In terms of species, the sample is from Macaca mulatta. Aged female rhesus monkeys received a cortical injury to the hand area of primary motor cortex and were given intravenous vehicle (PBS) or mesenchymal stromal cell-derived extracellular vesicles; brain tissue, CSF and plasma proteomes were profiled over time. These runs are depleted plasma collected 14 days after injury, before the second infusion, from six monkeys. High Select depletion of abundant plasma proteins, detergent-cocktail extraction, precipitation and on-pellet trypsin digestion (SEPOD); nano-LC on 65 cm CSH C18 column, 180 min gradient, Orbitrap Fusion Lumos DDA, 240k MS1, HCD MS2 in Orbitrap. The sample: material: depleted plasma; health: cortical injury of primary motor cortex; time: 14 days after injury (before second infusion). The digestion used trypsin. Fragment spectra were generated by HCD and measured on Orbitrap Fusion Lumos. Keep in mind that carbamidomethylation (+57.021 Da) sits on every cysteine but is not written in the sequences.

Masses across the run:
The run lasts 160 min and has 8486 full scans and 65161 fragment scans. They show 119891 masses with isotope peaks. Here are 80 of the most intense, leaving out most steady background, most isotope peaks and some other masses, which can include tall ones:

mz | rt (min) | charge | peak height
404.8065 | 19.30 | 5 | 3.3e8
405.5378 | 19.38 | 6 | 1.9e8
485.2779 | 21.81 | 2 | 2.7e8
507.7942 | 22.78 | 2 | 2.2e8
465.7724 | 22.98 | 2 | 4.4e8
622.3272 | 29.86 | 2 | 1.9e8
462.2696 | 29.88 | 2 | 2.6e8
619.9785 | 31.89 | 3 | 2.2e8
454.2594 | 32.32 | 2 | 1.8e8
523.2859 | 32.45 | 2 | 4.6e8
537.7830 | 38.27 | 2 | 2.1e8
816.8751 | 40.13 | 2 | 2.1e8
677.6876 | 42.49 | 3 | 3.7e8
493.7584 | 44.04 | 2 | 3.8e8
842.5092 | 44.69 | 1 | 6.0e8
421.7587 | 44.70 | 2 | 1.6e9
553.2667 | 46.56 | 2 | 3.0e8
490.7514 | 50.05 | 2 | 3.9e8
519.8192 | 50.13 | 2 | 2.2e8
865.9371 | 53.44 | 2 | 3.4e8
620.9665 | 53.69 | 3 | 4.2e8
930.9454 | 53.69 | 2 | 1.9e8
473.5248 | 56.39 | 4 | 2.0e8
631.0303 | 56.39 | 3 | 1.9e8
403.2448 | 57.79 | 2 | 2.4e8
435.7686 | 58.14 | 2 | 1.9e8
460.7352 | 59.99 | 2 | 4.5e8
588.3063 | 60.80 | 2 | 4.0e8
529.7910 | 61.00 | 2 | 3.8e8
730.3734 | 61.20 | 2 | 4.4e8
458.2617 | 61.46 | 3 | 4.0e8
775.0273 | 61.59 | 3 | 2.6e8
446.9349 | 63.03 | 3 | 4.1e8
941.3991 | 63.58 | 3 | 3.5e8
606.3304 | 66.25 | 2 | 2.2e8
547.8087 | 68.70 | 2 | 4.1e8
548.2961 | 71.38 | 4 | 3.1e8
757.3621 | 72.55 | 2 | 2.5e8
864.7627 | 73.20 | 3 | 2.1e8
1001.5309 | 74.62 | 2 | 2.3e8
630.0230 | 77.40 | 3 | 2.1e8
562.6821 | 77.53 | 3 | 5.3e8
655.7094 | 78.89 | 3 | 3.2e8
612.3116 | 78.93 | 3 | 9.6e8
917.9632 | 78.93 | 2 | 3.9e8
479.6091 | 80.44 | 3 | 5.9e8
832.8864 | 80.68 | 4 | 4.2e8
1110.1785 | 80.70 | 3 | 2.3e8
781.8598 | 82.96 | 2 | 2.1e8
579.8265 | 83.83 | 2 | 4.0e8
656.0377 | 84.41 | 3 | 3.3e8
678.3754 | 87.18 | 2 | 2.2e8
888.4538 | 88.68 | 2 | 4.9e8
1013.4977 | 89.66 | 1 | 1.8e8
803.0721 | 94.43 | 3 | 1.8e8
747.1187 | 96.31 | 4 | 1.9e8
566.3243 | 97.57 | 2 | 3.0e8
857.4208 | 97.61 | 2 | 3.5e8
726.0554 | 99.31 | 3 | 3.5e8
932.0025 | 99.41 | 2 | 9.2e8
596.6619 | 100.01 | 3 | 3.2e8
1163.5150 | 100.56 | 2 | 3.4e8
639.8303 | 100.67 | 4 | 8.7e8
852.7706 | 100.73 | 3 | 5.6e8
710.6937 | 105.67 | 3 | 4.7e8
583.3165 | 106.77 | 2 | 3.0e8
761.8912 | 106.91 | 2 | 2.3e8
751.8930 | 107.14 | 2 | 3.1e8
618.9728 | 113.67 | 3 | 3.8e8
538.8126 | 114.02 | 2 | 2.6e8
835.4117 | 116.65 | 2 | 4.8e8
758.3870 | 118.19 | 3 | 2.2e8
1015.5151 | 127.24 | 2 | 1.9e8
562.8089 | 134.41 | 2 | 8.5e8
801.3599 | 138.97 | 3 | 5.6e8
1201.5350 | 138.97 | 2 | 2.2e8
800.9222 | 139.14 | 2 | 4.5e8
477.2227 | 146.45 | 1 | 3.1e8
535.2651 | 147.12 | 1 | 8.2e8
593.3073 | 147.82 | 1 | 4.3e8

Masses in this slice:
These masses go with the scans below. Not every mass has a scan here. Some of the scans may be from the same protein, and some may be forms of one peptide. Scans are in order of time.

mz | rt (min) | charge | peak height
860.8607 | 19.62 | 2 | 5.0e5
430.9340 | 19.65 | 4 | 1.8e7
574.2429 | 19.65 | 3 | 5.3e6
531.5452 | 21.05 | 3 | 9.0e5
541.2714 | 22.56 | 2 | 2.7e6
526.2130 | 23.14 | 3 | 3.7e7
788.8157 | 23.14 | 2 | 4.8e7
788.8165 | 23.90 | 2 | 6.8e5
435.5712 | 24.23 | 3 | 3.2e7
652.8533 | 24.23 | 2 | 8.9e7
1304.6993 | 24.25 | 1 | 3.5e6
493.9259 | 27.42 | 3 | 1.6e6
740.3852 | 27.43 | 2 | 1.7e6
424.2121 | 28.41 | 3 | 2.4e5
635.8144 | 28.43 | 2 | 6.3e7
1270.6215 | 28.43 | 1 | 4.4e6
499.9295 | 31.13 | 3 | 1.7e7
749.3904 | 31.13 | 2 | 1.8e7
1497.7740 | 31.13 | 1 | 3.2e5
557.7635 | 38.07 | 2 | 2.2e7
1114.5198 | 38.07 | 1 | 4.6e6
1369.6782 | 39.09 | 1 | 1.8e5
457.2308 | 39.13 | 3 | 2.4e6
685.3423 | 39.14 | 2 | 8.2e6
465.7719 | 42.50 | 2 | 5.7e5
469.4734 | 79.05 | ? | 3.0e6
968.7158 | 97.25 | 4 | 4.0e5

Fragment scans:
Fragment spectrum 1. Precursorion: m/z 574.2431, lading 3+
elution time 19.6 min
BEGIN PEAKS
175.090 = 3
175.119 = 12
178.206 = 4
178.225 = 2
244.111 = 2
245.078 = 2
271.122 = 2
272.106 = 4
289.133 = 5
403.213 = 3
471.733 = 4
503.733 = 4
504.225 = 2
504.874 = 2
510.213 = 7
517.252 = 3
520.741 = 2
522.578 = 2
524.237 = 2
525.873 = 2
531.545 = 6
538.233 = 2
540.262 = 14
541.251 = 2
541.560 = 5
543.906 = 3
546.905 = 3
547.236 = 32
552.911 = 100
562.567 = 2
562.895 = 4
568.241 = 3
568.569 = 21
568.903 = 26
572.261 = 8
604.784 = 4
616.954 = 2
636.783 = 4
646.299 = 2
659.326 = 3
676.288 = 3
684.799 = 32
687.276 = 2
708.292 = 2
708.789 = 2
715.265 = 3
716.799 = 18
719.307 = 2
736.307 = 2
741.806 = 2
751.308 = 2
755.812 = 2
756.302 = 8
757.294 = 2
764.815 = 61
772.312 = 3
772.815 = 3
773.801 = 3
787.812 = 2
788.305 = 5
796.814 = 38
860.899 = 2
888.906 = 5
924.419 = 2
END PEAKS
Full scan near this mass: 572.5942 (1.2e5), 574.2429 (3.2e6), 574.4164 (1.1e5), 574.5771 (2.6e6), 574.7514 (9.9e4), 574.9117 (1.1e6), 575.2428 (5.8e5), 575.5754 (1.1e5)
Proposed peptide: KCCEHGM[Oxidation]RENPMR - 0.99
Ion assignments: 175.119 y1, 271.122 b2-H2O, 272.106 b2-NH3, 289.133 b2, 403.213 y3, 471.733 y8-CH4SO++, 503.733 y8++, 517.252 y4, 531.545 y12+++, 540.262 y9-CH4SO++, 552.911 parent-CH4SO+++, 568.241 parent-H2O+++, 568.569 parent-NH3+++, 568.903 parent-NH3+++ iso1, 572.261 y9++, 604.784 y10-CH4SO++, 636.783 y10++, 646.299 y5, 684.799 y11-CH4SO++, 715.265 b5, 716.799 y11++, 764.815 y12-CH4SO++, 773.801 b12++, 787.812 y12-H2O++, 788.305 y12-NH3++, 796.814 y12++

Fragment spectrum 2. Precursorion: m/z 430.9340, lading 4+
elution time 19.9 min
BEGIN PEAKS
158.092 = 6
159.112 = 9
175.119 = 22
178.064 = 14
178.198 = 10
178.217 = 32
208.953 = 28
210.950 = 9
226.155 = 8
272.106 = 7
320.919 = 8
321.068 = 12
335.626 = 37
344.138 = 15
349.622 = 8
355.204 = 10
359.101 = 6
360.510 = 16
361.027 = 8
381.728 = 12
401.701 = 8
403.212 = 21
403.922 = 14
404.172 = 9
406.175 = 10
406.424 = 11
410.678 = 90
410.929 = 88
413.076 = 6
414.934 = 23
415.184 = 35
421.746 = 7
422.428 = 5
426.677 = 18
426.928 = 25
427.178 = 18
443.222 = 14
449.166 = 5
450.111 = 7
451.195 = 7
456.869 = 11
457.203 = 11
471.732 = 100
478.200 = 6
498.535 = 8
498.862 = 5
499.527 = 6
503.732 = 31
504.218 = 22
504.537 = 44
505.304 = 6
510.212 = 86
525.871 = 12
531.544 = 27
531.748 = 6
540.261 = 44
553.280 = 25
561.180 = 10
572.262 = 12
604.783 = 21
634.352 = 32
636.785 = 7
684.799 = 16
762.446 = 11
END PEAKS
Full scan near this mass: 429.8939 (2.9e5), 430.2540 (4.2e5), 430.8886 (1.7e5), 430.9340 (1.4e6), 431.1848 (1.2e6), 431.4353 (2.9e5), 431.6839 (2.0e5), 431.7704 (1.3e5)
The same neutral mass as scan 1, in a different charge state and at about the same time. Recurring here: that scan's y1, y3, y8++, y9++, y10++ and y12+++.
Proposed peptide: KCCEHGM[Oxidation]RENPMR - 0.90
Ion assignments: 158.092 y1-NH3, 175.119 y1, 272.106 b2-NH3, 349.622 b5-NH3++, 401.701 y6++, 403.212 y3, 414.934 parent-CH4SO++++, 415.184 parent-CH4SO++++ iso1, 426.677 parent-NH3++++, 426.928 parent-NH3++++ iso1, 427.178 parent-NH3++++ iso2, 449.166 b3, 471.732 y8-CH4SO++, 478.200 y11+++, 503.732 y8++, 531.544 y12+++, 540.261 y9-CH4SO++, 561.180 b4-NH3, 572.262 y9++, 604.783 y10-CH4SO++, 636.785 y10++

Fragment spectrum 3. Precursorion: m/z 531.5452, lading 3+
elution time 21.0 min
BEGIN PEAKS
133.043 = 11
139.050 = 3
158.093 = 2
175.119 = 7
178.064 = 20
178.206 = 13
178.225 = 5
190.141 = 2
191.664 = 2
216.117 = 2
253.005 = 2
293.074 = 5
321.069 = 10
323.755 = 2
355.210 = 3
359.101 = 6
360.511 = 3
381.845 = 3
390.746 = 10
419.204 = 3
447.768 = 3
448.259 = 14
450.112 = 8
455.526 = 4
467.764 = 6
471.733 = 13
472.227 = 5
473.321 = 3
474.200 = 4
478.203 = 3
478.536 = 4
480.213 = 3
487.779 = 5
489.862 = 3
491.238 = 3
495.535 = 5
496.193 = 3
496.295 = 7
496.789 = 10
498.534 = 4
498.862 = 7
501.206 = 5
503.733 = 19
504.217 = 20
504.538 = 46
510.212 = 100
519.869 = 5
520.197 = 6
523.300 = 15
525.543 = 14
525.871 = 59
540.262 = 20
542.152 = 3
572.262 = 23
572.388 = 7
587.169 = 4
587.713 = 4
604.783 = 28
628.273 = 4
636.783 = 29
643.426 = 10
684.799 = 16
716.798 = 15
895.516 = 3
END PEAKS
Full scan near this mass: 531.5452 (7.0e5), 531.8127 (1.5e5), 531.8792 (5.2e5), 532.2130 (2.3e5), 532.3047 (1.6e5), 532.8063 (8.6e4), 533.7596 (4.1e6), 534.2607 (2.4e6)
Compared with scan 2, this peptide measures about 128.09 Da lighter. The peaks in common include that scan's y1, y8++, y9++, y10++ and y11+++. Shifted by that mass: scan 2's b3 to 321.069 (b2 here).
Proposed peptide: CCEHGMRENPM[Oxidation]R - 0.95
Ion assignments: 133.043 a1, 158.093 y1-NH3, 175.119 y1, 293.074 a2, 321.069 b2, 355.210 y3-CH4SO, 381.845 y9+++, 419.204 y3, 450.112 b3, 471.733 y8-CH4SO++, 478.203 y11+++, 478.536 y11+++ iso1, 503.733 y8++, 510.212 parent-CH4SO+++, 525.543 parent-H2O+++, 525.871 parent-NH3+++, 540.262 y9-CH4SO++, 572.262 y9++, 587.169 b4, 587.713 b9++, 604.783 y10-CH4SO++, 628.273 y10-NH3++, 636.783 y10++, 684.799 y11-CH4SO++, 716.798 y11++

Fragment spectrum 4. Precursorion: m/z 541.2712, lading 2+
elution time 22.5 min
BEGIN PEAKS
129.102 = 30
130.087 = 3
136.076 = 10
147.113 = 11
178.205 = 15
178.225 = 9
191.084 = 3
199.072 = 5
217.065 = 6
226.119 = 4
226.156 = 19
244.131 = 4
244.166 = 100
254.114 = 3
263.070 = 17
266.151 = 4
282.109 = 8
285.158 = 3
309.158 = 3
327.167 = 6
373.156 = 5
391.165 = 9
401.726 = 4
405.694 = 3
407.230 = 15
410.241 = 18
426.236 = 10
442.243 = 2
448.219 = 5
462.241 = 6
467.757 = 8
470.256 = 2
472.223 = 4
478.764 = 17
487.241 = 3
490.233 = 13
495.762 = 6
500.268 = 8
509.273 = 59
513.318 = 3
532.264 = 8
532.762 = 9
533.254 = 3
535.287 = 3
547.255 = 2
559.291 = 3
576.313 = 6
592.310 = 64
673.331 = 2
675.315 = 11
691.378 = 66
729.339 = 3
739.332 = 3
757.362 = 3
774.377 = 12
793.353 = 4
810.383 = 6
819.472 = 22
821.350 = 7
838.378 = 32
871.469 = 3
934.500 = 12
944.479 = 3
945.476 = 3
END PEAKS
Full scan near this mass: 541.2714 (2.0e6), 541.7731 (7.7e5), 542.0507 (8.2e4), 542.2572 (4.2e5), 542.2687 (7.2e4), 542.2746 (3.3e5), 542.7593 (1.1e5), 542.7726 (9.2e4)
Proposed peptide: M[Oxidation]DKVGQYPK - 0.99
Ion assignments: 129.102 y1-H2O, 130.087 y1-NH3, 136.076 imm. Y, 147.113 y1, 199.072 b2-CH4SO, 226.156 y2-H2O, 244.131 internal-DK, 244.166 y2, 263.070 b2, 285.158 internal-VGQ, 327.167 b3-CH4SO, 373.156 b3-H2O, 391.165 b3, 401.726 y7-NH3++, 407.230 y3, 410.241 y7++, 426.236 b4-CH4SO, 448.219 internal-VGQY, 462.241 a4, 467.757 y8++, 472.223 b4-H2O, 490.233 b4, 509.273 parent-CH4SO++, 532.264 parent-H2O++, 532.762 parent-NH3++, 535.287 y4, 547.255 b5, 592.310 y5, 675.315 b6, 691.378 y6, 774.377 b7-CH4SO, 810.383 a7, 819.472 y7, 821.350 b7-NH3, 838.378 b7, 934.500 y8

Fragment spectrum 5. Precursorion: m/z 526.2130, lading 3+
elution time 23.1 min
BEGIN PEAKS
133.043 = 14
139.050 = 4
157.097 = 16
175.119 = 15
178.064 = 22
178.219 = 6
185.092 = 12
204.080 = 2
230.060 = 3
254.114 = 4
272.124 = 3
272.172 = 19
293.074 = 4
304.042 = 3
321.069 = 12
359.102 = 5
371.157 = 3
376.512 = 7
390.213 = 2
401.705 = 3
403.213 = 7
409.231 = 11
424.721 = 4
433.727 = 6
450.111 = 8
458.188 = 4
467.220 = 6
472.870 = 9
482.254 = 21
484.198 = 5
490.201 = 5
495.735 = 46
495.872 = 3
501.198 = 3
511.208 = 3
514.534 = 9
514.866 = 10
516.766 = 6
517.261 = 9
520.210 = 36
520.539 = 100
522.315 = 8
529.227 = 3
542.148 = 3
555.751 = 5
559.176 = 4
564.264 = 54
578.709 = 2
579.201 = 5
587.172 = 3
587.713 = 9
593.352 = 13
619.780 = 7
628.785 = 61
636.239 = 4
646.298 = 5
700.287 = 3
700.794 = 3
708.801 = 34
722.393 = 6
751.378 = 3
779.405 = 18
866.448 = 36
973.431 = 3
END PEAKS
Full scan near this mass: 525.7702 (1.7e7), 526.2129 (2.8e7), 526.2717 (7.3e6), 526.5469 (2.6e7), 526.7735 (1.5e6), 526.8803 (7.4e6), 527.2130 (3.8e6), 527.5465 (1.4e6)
Relative to scan 3, this peptide measures about 16.00 Da lighter. Shared peaks include that scan's b2, b3, b4, b9++ and y1. Moved by the same mass, divided by the ion's charge: that scan's y3 to 403.213, y8++ to 495.735, y9++ to 564.264, y9+++ to 376.512, y10++ to 628.785.
Proposed peptide: CCEHGMRENPMR - 0.99
Ion assignments: 133.043 a1, 175.119 y1, 293.074 a2, 321.069 b2, 376.512 y9+++, 401.705 y6++, 403.213 y3, 450.111 b3, 467.220 y7++, 472.870 y11+++, 495.735 y8++, 520.210 parent-H2O+++, 520.539 parent-NH3+++, 555.751 y9-NH3++, 559.176 a4, 564.264 y9++, 578.709 b9-H2O++, 579.201 b9-NH3++, 587.172 b4, 587.713 b9++, 619.780 y10-H2O++, 628.785 y10++, 636.239 b10++, 646.298 y5, 700.287 y11-NH3++, 700.794 y11-NH3++ iso1, 708.801 y11++, 973.431 y8-NH3
Likely interfering peptide: SPSGEALHPR, charge 2, m/z 525.77; its peaks: 185.092 b2, 272.124 b3, 272.172 y2, 409.231 y3, 458.188 b5, 522.315 y4, 529.227 b6, 593.352 y5, 722.393 y6, 866.448 y8

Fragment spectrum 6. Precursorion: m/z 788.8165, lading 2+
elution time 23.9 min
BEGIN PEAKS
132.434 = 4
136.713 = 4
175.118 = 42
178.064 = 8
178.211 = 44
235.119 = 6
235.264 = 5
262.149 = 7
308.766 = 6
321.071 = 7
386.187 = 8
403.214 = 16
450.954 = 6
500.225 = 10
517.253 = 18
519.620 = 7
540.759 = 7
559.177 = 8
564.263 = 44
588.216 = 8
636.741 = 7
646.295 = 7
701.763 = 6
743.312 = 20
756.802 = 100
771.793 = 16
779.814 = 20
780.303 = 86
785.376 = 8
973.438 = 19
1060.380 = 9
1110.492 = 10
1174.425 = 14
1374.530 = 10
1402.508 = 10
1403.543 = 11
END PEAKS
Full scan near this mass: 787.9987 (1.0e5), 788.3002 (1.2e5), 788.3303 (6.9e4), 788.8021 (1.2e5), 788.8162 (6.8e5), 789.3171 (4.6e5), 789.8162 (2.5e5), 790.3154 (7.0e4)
Same neutral mass as scan 5, at another charge. The peaks in common include scan 5's b2, y1, y3, y5 and y9++.
Proposed peptide: CCEHGMRENPMR - 0.99
Ion assignments: 175.118 y1, 321.071 b2, 386.187 y3-NH3, 403.214 y3, 500.225 y4-NH3, 517.253 y4, 564.263 y9++, 646.295 y5, 701.763 b11++, 779.814 parent-H2O++, 780.303 parent-NH3++, 785.376 y6-NH3, 973.438 y8-NH3, 1060.380 b8, 1110.492 y9-NH3, 1174.425 b9, 1402.508 b11

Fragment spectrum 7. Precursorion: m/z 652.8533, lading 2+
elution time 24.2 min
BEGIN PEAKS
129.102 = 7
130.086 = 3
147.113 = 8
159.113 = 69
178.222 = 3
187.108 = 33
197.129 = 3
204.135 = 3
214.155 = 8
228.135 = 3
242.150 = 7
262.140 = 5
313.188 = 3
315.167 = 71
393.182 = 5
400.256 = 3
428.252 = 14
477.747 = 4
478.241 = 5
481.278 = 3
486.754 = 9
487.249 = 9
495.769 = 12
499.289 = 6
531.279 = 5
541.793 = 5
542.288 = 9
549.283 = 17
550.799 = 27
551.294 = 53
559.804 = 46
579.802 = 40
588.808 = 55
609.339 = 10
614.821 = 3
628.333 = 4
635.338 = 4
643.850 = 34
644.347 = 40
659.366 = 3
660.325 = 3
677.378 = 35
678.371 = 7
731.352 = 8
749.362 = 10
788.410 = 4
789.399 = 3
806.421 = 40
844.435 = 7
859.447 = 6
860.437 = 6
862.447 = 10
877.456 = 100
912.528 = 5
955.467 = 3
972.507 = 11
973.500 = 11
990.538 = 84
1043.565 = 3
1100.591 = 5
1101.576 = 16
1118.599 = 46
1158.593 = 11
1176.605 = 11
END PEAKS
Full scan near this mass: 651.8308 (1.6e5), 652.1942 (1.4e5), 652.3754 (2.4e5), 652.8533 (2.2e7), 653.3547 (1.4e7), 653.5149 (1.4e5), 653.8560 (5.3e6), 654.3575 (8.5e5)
Proposed peptide: SVQLAEKRMDK - 0.99
Ion assignments: 129.102 y1-H2O, 130.086 y1-NH3, 147.113 y1, 159.113 a2, 187.108 b2, 214.155 internal-QL-CO, 228.135 internal-VQ, 242.150 internal-QL, 262.140 y2, 313.188 internal-QLA, 315.167 b3, 393.182 y3, 400.256 a4, 428.252 b4, 481.278 b5-H2O, 499.289 b5, 549.283 y4, 550.799 y9-H2O++, 551.294 y9-NH3++, 559.804 y9++, 579.802 b10++, 609.339 y10++, 628.333 b6, 643.850 parent-H2O++, 644.347 parent-NH3++, 659.366 y5-H2O, 677.378 y5, 788.410 y6-H2O, 789.399 y6-NH3, 806.421 y6, 859.447 y7-H2O, 860.437 y7-NH3, 877.456 y7, 912.528 b8, 990.538 y8, 1043.565 b9, 1100.591 y9-H2O, 1101.576 y9-NH3, 1118.599 y9, 1158.593 b10

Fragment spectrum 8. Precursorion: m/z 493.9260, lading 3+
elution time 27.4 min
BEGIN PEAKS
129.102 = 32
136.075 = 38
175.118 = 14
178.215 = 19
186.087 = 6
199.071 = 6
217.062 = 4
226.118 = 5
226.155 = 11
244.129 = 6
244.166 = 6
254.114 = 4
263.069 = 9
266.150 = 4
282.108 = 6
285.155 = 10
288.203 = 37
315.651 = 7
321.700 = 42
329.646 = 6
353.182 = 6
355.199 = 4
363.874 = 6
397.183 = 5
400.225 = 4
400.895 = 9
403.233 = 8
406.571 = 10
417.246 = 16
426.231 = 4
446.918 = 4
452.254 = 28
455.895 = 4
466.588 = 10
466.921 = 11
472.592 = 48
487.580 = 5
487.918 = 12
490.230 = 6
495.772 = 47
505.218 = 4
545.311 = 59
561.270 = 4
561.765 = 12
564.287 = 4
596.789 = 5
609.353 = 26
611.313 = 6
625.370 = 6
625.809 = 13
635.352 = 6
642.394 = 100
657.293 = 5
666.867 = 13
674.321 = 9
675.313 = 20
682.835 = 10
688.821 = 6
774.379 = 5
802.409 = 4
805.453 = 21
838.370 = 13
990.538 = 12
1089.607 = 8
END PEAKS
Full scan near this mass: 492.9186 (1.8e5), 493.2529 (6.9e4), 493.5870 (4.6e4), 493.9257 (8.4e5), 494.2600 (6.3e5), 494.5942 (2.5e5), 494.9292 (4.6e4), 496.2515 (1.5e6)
Relative to scan 4, this peptide measures about 398.23 Da heavier. Shared peaks include scan 4's b2, b4, b6 and b7. Moved by the same mass, divided by the ion's charge: that scan's y2 to 642.394 (y5 here), y3 to 805.453 (y6 here), y5 to 990.538 (y8 here), y6 to 1089.607 (y9 here), y7++ to 609.353 (y10++ here).
Proposed peptide: M[Oxidation]DKVGQYPKELR - 0.99
Ion assignments: 136.075 imm. Y, 175.118 y1, 186.087 internal-GQ, 199.071 b2-CH4SO, 226.155 internal-PK, 244.129 internal-DK, 263.069 b2, 285.155 internal-VGQ, 288.203 y2, 321.700 y5++, 329.646 b6-NH3++, 355.199 internal-PKE, 363.874 y9+++, 403.233 y6++, 406.571 y10+++, 417.246 y3, 472.592 parent-CH4SO+++, 487.918 parent-H2O+++, 490.230 b4, 495.772 y8++, 545.311 y9++, 596.789 b10++, 609.353 y10++, 611.313 b6-CH4SO, 625.370 y5-NH3, 642.394 y5, 666.867 y11++, 675.313 b6, 774.379 b7-CH4SO, 805.453 y6, 838.370 b7, 990.538 y8, 1089.607 y9

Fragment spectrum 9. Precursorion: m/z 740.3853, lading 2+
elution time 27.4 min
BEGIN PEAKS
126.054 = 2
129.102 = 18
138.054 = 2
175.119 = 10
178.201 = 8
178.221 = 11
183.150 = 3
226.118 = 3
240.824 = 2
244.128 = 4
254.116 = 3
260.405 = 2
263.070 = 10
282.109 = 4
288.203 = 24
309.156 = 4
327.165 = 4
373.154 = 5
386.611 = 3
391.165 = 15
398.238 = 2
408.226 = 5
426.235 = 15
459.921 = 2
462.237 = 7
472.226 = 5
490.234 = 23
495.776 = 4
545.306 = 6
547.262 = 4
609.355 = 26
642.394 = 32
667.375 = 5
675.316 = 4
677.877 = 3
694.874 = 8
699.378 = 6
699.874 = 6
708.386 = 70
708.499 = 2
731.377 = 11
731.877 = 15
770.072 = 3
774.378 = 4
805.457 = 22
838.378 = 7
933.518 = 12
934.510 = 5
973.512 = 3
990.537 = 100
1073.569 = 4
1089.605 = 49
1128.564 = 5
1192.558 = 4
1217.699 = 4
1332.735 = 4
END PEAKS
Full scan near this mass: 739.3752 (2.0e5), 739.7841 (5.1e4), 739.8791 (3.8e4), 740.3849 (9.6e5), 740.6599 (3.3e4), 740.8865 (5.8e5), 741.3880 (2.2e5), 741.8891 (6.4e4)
The same neutral mass as scan 8, in a different charge state and at about the same time. Recurring here: scan 8's y2, y5, y6, y8, y8++, y9, y9++ and y10++.
Proposed peptide: M[Oxidation]DKVGQYPKELR - 0.99
Ion assignments: 175.119 y1, 244.128 internal-DK, 263.070 b2, 288.203 y2, 327.165 b3-CH4SO, 373.154 b3-H2O, 391.165 b3, 426.235 b4-CH4SO, 462.237 a4, 472.226 b4-H2O, 490.234 b4, 495.776 y8++, 545.306 y9++, 609.355 y10++, 642.394 y5, 675.316 b6, 708.386 parent-CH4SO++, 731.377 parent-H2O++, 731.877 parent-NH3++, 774.378 b7-CH4SO, 805.457 y6, 838.378 b7, 933.518 y7, 973.512 y8-NH3, 990.537 y8, 1089.605 y9, 1128.564 b10-CH4SO, 1192.558 b10, 1217.699 y10, 1332.735 y11

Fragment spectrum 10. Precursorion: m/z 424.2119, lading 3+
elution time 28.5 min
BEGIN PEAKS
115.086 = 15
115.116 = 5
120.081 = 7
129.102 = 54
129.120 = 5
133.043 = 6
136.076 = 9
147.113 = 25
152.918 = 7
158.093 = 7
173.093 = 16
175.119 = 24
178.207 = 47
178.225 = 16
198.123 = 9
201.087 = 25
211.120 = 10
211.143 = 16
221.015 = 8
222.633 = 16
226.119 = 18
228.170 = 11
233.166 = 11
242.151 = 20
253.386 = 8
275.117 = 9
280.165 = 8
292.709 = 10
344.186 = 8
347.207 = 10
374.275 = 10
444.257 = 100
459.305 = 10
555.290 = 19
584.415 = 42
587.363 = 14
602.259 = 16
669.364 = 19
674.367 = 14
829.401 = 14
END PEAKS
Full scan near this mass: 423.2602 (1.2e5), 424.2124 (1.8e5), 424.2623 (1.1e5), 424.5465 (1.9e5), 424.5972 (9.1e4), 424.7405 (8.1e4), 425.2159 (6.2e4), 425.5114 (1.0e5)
Proposed peptide: AELQCPQPATR - 0.99
Ion assignments: 133.043 imm. C(cam), 158.093 y1-NH3, 173.093 a2, 175.119 y1, 201.087 b2, 222.633 y4++, 347.207 y3, 444.257 y4, 555.290 y5-NH3, 602.259 b5, 669.364 y6, 829.401 y7

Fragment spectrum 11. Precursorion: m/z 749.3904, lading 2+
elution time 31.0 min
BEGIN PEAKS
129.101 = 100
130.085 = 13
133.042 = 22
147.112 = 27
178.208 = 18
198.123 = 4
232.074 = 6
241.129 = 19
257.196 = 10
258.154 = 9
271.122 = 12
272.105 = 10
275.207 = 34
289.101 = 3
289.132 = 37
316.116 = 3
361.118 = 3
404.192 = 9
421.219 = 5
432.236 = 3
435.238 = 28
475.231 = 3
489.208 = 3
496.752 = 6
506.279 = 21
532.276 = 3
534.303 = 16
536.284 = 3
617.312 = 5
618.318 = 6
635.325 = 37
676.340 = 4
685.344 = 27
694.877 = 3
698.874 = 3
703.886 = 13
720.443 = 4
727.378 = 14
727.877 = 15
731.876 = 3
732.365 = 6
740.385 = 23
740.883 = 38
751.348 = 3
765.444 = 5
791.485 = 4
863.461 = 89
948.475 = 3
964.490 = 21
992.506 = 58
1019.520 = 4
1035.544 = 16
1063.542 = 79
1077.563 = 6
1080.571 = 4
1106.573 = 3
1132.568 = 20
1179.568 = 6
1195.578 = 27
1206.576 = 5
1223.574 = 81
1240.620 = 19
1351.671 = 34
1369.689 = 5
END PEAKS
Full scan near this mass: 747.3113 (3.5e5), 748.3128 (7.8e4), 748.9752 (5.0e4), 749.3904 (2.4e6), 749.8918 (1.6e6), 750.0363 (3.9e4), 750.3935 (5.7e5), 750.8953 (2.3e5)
Proposed peptide: TRYITLDEACKK - 0.99
Ion assignments: 129.101 y1-H2O, 130.085 y1-NH3, 133.042 imm. C(cam), 147.112 y1, 232.074 internal-AC, 241.129 b2-NH3, 257.196 y2-H2O, 258.154 b2, 275.207 y2, 289.132 internal-CK, 316.116 internal-DEA, 361.118 internal-EAC, 404.192 b3-NH3, 421.219 b3, 432.236 b7++, 435.238 y3, 496.752 b8++, 506.279 y4, 532.276 b9++, 534.303 b4, 617.312 y5-H2O, 618.318 b5-NH3, 635.325 y5, 676.340 b11++, 698.874 y11++, 740.385 parent-H2O++, 740.883 parent-NH3++, 863.461 b7, 964.490 y8, 992.506 b8, 1035.544 a9, 1063.542 b9, 1077.563 y9, 1195.578 a10, 1223.574 b10, 1240.620 y10, 1351.671 b11

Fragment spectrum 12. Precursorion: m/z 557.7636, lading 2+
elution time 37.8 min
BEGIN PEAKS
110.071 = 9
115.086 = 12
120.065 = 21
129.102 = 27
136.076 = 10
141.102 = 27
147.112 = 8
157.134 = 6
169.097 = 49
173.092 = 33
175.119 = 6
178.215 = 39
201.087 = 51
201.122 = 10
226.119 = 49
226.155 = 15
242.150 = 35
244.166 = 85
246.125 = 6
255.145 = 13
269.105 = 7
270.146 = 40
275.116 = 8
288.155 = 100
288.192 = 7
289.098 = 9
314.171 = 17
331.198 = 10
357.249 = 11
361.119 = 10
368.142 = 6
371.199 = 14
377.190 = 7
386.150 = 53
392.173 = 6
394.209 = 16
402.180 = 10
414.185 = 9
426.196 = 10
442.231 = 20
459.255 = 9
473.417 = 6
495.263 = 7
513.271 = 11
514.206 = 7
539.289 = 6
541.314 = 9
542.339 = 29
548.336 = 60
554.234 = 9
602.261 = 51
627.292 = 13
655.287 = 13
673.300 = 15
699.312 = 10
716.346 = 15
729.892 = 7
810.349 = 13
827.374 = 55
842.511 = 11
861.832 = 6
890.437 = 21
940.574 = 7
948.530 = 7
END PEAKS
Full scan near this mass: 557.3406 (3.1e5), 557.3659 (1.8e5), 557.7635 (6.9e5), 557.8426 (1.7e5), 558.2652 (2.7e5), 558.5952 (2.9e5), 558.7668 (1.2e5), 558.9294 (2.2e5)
Relative to scan 10, the neutral mass is about 156.10 Da lighter. Shared peaks include that scan's b2 and b5. Shifted by that mass: that scan's y4 to 288.155 (y3 here), y6 to 513.271 (y5 here), y7 to 673.300 (y6 here).
Proposed peptide: AELQCPQPAT - 0.99
Ion assignments: 120.065 y1, 173.092 a2, 201.087 b2, 270.146 y3-H2O, 288.155 y3, 314.171 b3, 386.150 internal-QCP, 394.209 internal-PQPA, 402.180 internal-LQC, 442.231 b4, 513.271 y5, 514.206 internal-QCPQ, 602.261 b5, 655.287 y6-H2O, 673.300 y6, 699.312 b6, 810.349 b7-NH3, 827.374 b7

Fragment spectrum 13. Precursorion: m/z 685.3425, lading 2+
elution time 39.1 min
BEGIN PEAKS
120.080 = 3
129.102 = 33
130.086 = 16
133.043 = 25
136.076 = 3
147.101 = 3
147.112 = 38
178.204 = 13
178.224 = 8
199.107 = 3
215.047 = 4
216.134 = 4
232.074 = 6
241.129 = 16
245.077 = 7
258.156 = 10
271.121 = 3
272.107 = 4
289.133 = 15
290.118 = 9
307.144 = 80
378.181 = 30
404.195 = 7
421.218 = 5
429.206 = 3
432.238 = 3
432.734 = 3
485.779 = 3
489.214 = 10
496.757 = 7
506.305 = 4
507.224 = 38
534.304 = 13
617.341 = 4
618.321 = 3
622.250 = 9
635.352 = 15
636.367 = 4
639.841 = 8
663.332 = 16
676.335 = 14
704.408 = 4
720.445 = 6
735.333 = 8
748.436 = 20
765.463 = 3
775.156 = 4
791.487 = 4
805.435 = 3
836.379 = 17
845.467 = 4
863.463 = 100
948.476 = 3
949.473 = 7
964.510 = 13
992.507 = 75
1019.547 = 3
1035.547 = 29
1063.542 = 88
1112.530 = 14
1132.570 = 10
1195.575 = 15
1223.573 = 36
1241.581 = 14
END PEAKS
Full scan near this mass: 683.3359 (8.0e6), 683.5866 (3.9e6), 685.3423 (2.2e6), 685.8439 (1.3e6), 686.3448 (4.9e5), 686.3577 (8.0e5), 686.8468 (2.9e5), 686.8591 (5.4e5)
Compared with scan 11, this peptide measures about 128.10 Da lighter. Recurring here: scan 11's b4, b7, b7++, b8, b8++, b9, b10 and y1. Shifted by that mass: that scan's y3 to 307.144 (y2 here), y4 to 378.181 (y3 here), y5 to 507.224 (y4 here), y8 to 836.379 (y7 here), y9 to 949.473 (y8 here).
Proposed peptide: TRYITLDEACK - 0.99
Ion assignments: 129.102 y1-H2O, 130.086 y1-NH3, 133.043 imm. C(cam), 136.076 imm. Y, 147.112 y1, 232.074 internal-AC, 241.129 b2-NH3, 245.077 internal-DE, 258.156 b2, 289.133 y2-H2O, 290.118 y2-NH3, 307.144 y2, 378.181 y3, 404.195 b3-NH3, 421.218 b3, 432.238 b7++, 489.214 y4-H2O, 496.757 b8++, 506.305 a4, 507.224 y4, 534.304 b4, 617.341 b5-H2O, 618.321 b5-NH3, 622.250 y5, 635.352 b5, 676.335 parent-H2O++, 720.445 a6, 735.333 y6, 748.436 b6, 836.379 y7, 863.463 b7, 949.473 y8, 964.510 a8, 992.507 b8, 1035.547 a9, 1063.542 b9, 1112.530 y9, 1195.575 a10, 1223.573 b10

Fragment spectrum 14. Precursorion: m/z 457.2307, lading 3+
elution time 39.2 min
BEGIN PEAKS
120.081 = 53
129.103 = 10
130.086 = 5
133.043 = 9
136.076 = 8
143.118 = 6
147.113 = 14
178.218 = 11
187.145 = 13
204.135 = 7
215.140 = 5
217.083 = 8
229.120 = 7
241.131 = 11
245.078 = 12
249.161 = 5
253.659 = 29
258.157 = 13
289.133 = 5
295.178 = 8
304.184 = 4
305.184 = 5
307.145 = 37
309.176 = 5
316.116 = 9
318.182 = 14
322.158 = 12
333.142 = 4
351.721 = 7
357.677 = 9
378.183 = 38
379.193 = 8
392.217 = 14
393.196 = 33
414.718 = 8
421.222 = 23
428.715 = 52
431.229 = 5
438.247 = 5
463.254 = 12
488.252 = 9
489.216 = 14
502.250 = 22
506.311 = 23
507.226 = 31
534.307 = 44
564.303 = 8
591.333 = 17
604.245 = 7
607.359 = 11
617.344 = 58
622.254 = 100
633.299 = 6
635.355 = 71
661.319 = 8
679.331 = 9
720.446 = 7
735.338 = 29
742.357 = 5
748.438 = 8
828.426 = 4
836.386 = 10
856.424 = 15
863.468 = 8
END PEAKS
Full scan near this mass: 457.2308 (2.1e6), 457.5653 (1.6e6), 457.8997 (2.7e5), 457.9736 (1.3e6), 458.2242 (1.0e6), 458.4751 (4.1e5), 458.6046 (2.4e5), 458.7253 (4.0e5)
Same neutral mass as scan 13, at another charge and at about the same time. Shared peaks include that scan's b7, y1, y2, y3, y4, y5, y6 and y7.
Proposed peptide: TRYITLDEACK - 0.99
Ion assignments: 129.103 y1-H2O, 130.086 y1-NH3, 133.043 imm. C(cam), 136.076 imm. Y, 147.113 y1, 187.145 internal-IT-CO, 215.140 internal-IT, 217.083 internal-DE-CO, 229.120 internal-LD, 241.131 b2-NH3, 245.078 internal-DE, 258.157 b2, 289.133 y2-H2O, 307.145 y2, 309.176 b5-H2O++, 316.116 internal-DEA, 318.182 b5++, 378.183 y3, 421.222 b3, 489.216 y4-H2O, 506.311 a4, 507.226 y4, 534.307 b4, 604.245 y5-H2O, 607.359 a5, 617.344 b5-H2O, 622.254 y5, 635.355 b5, 720.446 a6, 735.338 y6, 748.438 b6, 836.386 y7, 863.468 b7
Likely interfering peptide: HRHPDAAAFFDTASTGK, charge 4, m/z 457.97; its peaks: 204.135 y2, 305.184 y3, 392.217 y4, 431.229 b3, 463.254 y5, 564.303 y6, 679.331 y7, 856.424 b8

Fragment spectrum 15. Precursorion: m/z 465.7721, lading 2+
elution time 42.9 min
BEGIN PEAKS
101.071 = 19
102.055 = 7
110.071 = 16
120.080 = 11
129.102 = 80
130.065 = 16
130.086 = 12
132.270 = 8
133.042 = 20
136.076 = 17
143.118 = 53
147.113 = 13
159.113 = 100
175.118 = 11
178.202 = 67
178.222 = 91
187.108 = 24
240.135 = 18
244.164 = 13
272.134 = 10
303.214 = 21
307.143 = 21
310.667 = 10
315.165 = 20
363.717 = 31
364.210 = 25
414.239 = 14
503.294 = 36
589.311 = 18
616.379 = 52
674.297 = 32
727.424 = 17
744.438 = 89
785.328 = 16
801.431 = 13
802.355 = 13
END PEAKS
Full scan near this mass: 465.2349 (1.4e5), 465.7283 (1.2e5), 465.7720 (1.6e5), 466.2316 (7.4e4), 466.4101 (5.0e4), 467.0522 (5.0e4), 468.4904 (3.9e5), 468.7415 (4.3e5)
Compared with scan 7, this peptide measures about 374.16 Da lighter. Shared peaks include that scan's b2 and b3. Moved by the same mass: that scan's y4 to 175.118 (y1 here), y5 to 303.214 (y2 here), y7 to 503.294 (y4 here), y8 to 616.379 (y5 here), y9 to 744.438 (y6 here).
Proposed peptide: SVQLAEKR - 0.98
Ion assignments: 101.071 imm. Q, 102.055 imm. E, 159.113 a2, 175.118 y1, 187.108 b2, 303.214 y2, 315.165 b3, 363.717 y6-H2O++, 364.210 y6-NH3++, 503.294 y4, 616.379 y5, 744.438 y6

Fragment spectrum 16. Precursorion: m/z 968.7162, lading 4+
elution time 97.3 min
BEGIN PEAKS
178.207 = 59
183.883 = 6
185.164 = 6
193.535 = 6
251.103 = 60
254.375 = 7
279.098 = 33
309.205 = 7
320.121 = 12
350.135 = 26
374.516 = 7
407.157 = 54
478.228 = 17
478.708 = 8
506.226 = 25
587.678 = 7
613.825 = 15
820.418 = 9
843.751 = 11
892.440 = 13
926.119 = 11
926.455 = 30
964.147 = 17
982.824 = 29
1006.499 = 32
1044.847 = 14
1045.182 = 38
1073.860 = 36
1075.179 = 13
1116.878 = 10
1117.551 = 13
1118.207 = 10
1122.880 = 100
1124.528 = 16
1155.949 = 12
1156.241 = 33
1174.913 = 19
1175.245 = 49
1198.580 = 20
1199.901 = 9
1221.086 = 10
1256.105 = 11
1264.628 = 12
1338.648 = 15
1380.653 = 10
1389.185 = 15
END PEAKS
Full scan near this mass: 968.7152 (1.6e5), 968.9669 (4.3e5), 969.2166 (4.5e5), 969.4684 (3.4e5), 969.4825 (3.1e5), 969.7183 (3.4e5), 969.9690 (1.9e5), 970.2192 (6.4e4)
Proposed peptide: DYAGVFSDAGLTFASSSGQQTAQRAELQCPQPATRR - 0.90
Ion assignments: 251.103 a2, 279.098 b2, 350.135 b3, 407.157 b4, 478.228 a5, 506.226 b5, 613.825 y10++, 892.440 y24+++, 926.119 y25+++, 926.455 y25+++ iso1, 982.824 y27+++, 1006.499 y28+++, 1044.847 y29+++, 1045.182 y29+++ iso1, 1073.860 y30+++, 1122.880 y31+++, 1174.913 y33+++, 1175.245 y33+++ iso1, 1198.580 y34+++, 1256.105 y23-NH3++, 1264.628 y23++, 1338.648 y11-NH3

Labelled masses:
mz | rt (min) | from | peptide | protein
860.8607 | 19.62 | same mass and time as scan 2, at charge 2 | KCCEHGM[Oxidation]RENPMR | Complement C3 (H9EXI6)
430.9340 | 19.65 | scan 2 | KCCEHGM[Oxidation]RENPMR | Complement C3 (H9EXI6)
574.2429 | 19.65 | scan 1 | KCCEHGM[Oxidation]RENPMR | Complement C3 (H9EXI6)
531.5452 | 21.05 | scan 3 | CCEHGMRENPM[Oxidation]R | Complement C3 (H9EXI6)
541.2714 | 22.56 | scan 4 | M[Oxidation]DKVGQYPK | Complement C3 (H9EXI6)
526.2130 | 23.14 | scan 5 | CCEHGMRENPMR | Complement C3 (H9EXI6)
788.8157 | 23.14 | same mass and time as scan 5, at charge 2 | CCEHGMRENPMR | Complement C3 (H9EXI6)
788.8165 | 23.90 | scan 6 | CCEHGMRENPMR | Complement C3 (H9EXI6)
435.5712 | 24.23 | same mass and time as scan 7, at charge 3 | SVQLAEKRMDK | Complement C3 (H9EXI6)
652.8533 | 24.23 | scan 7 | SVQLAEKRMDK | Complement C3 (H9EXI6)
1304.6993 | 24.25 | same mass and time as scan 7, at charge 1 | SVQLAEKRMDK | Complement C3 (H9EXI6)
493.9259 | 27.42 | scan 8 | M[Oxidation]DKVGQYPKELR | Complement C3 (H9EXI6)
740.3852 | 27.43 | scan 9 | M[Oxidation]DKVGQYPKELR | Complement C3 (H9EXI6)
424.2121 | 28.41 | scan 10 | AELQCPQPATR | Complement C3 (H9EXI6)
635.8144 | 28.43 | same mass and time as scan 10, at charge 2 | AELQCPQPATR | Complement C3 (H9EXI6)
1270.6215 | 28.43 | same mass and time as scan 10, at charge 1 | AELQCPQPATR | Complement C3 (H9EXI6)
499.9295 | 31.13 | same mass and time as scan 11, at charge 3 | TRYITLDEACKK | Complement C3 (H9EXI6)
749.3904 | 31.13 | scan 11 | TRYITLDEACKK | Complement C3 (H9EXI6)
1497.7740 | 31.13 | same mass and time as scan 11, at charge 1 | TRYITLDEACKK | Complement C3 (H9EXI6)
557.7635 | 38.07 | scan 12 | AELQCPQPAT | Complement C3 (H9EXI6)
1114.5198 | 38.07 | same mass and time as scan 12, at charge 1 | AELQCPQPAT | Complement C3 (H9EXI6)
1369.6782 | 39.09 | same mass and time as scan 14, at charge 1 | TRYITLDEACK | Complement C3 (H9EXI6)
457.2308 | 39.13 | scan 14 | TRYITLDEACK | Complement C3 (H9EXI6)
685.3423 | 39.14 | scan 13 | TRYITLDEACK | Complement C3 (H9EXI6)
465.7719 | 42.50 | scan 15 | SVQLAEKR | Complement C3 (H9EXI6)
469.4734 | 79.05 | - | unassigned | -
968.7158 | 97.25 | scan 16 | DYAGVFSDAGLTFASSSGQQTAQRAELQCPQPATRR | Complement C3 (H9EXI6)

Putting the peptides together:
- Scans 1, 2, 3, 4, 5, 6, 7, 8, 9, 10, 11, 12, 13, 14, 15 and 16: 11 peptides of Complement C3 (C3, H9EXI6). These scans cover residues 634-669, 672-704 and 711-722 of its 1663 residues.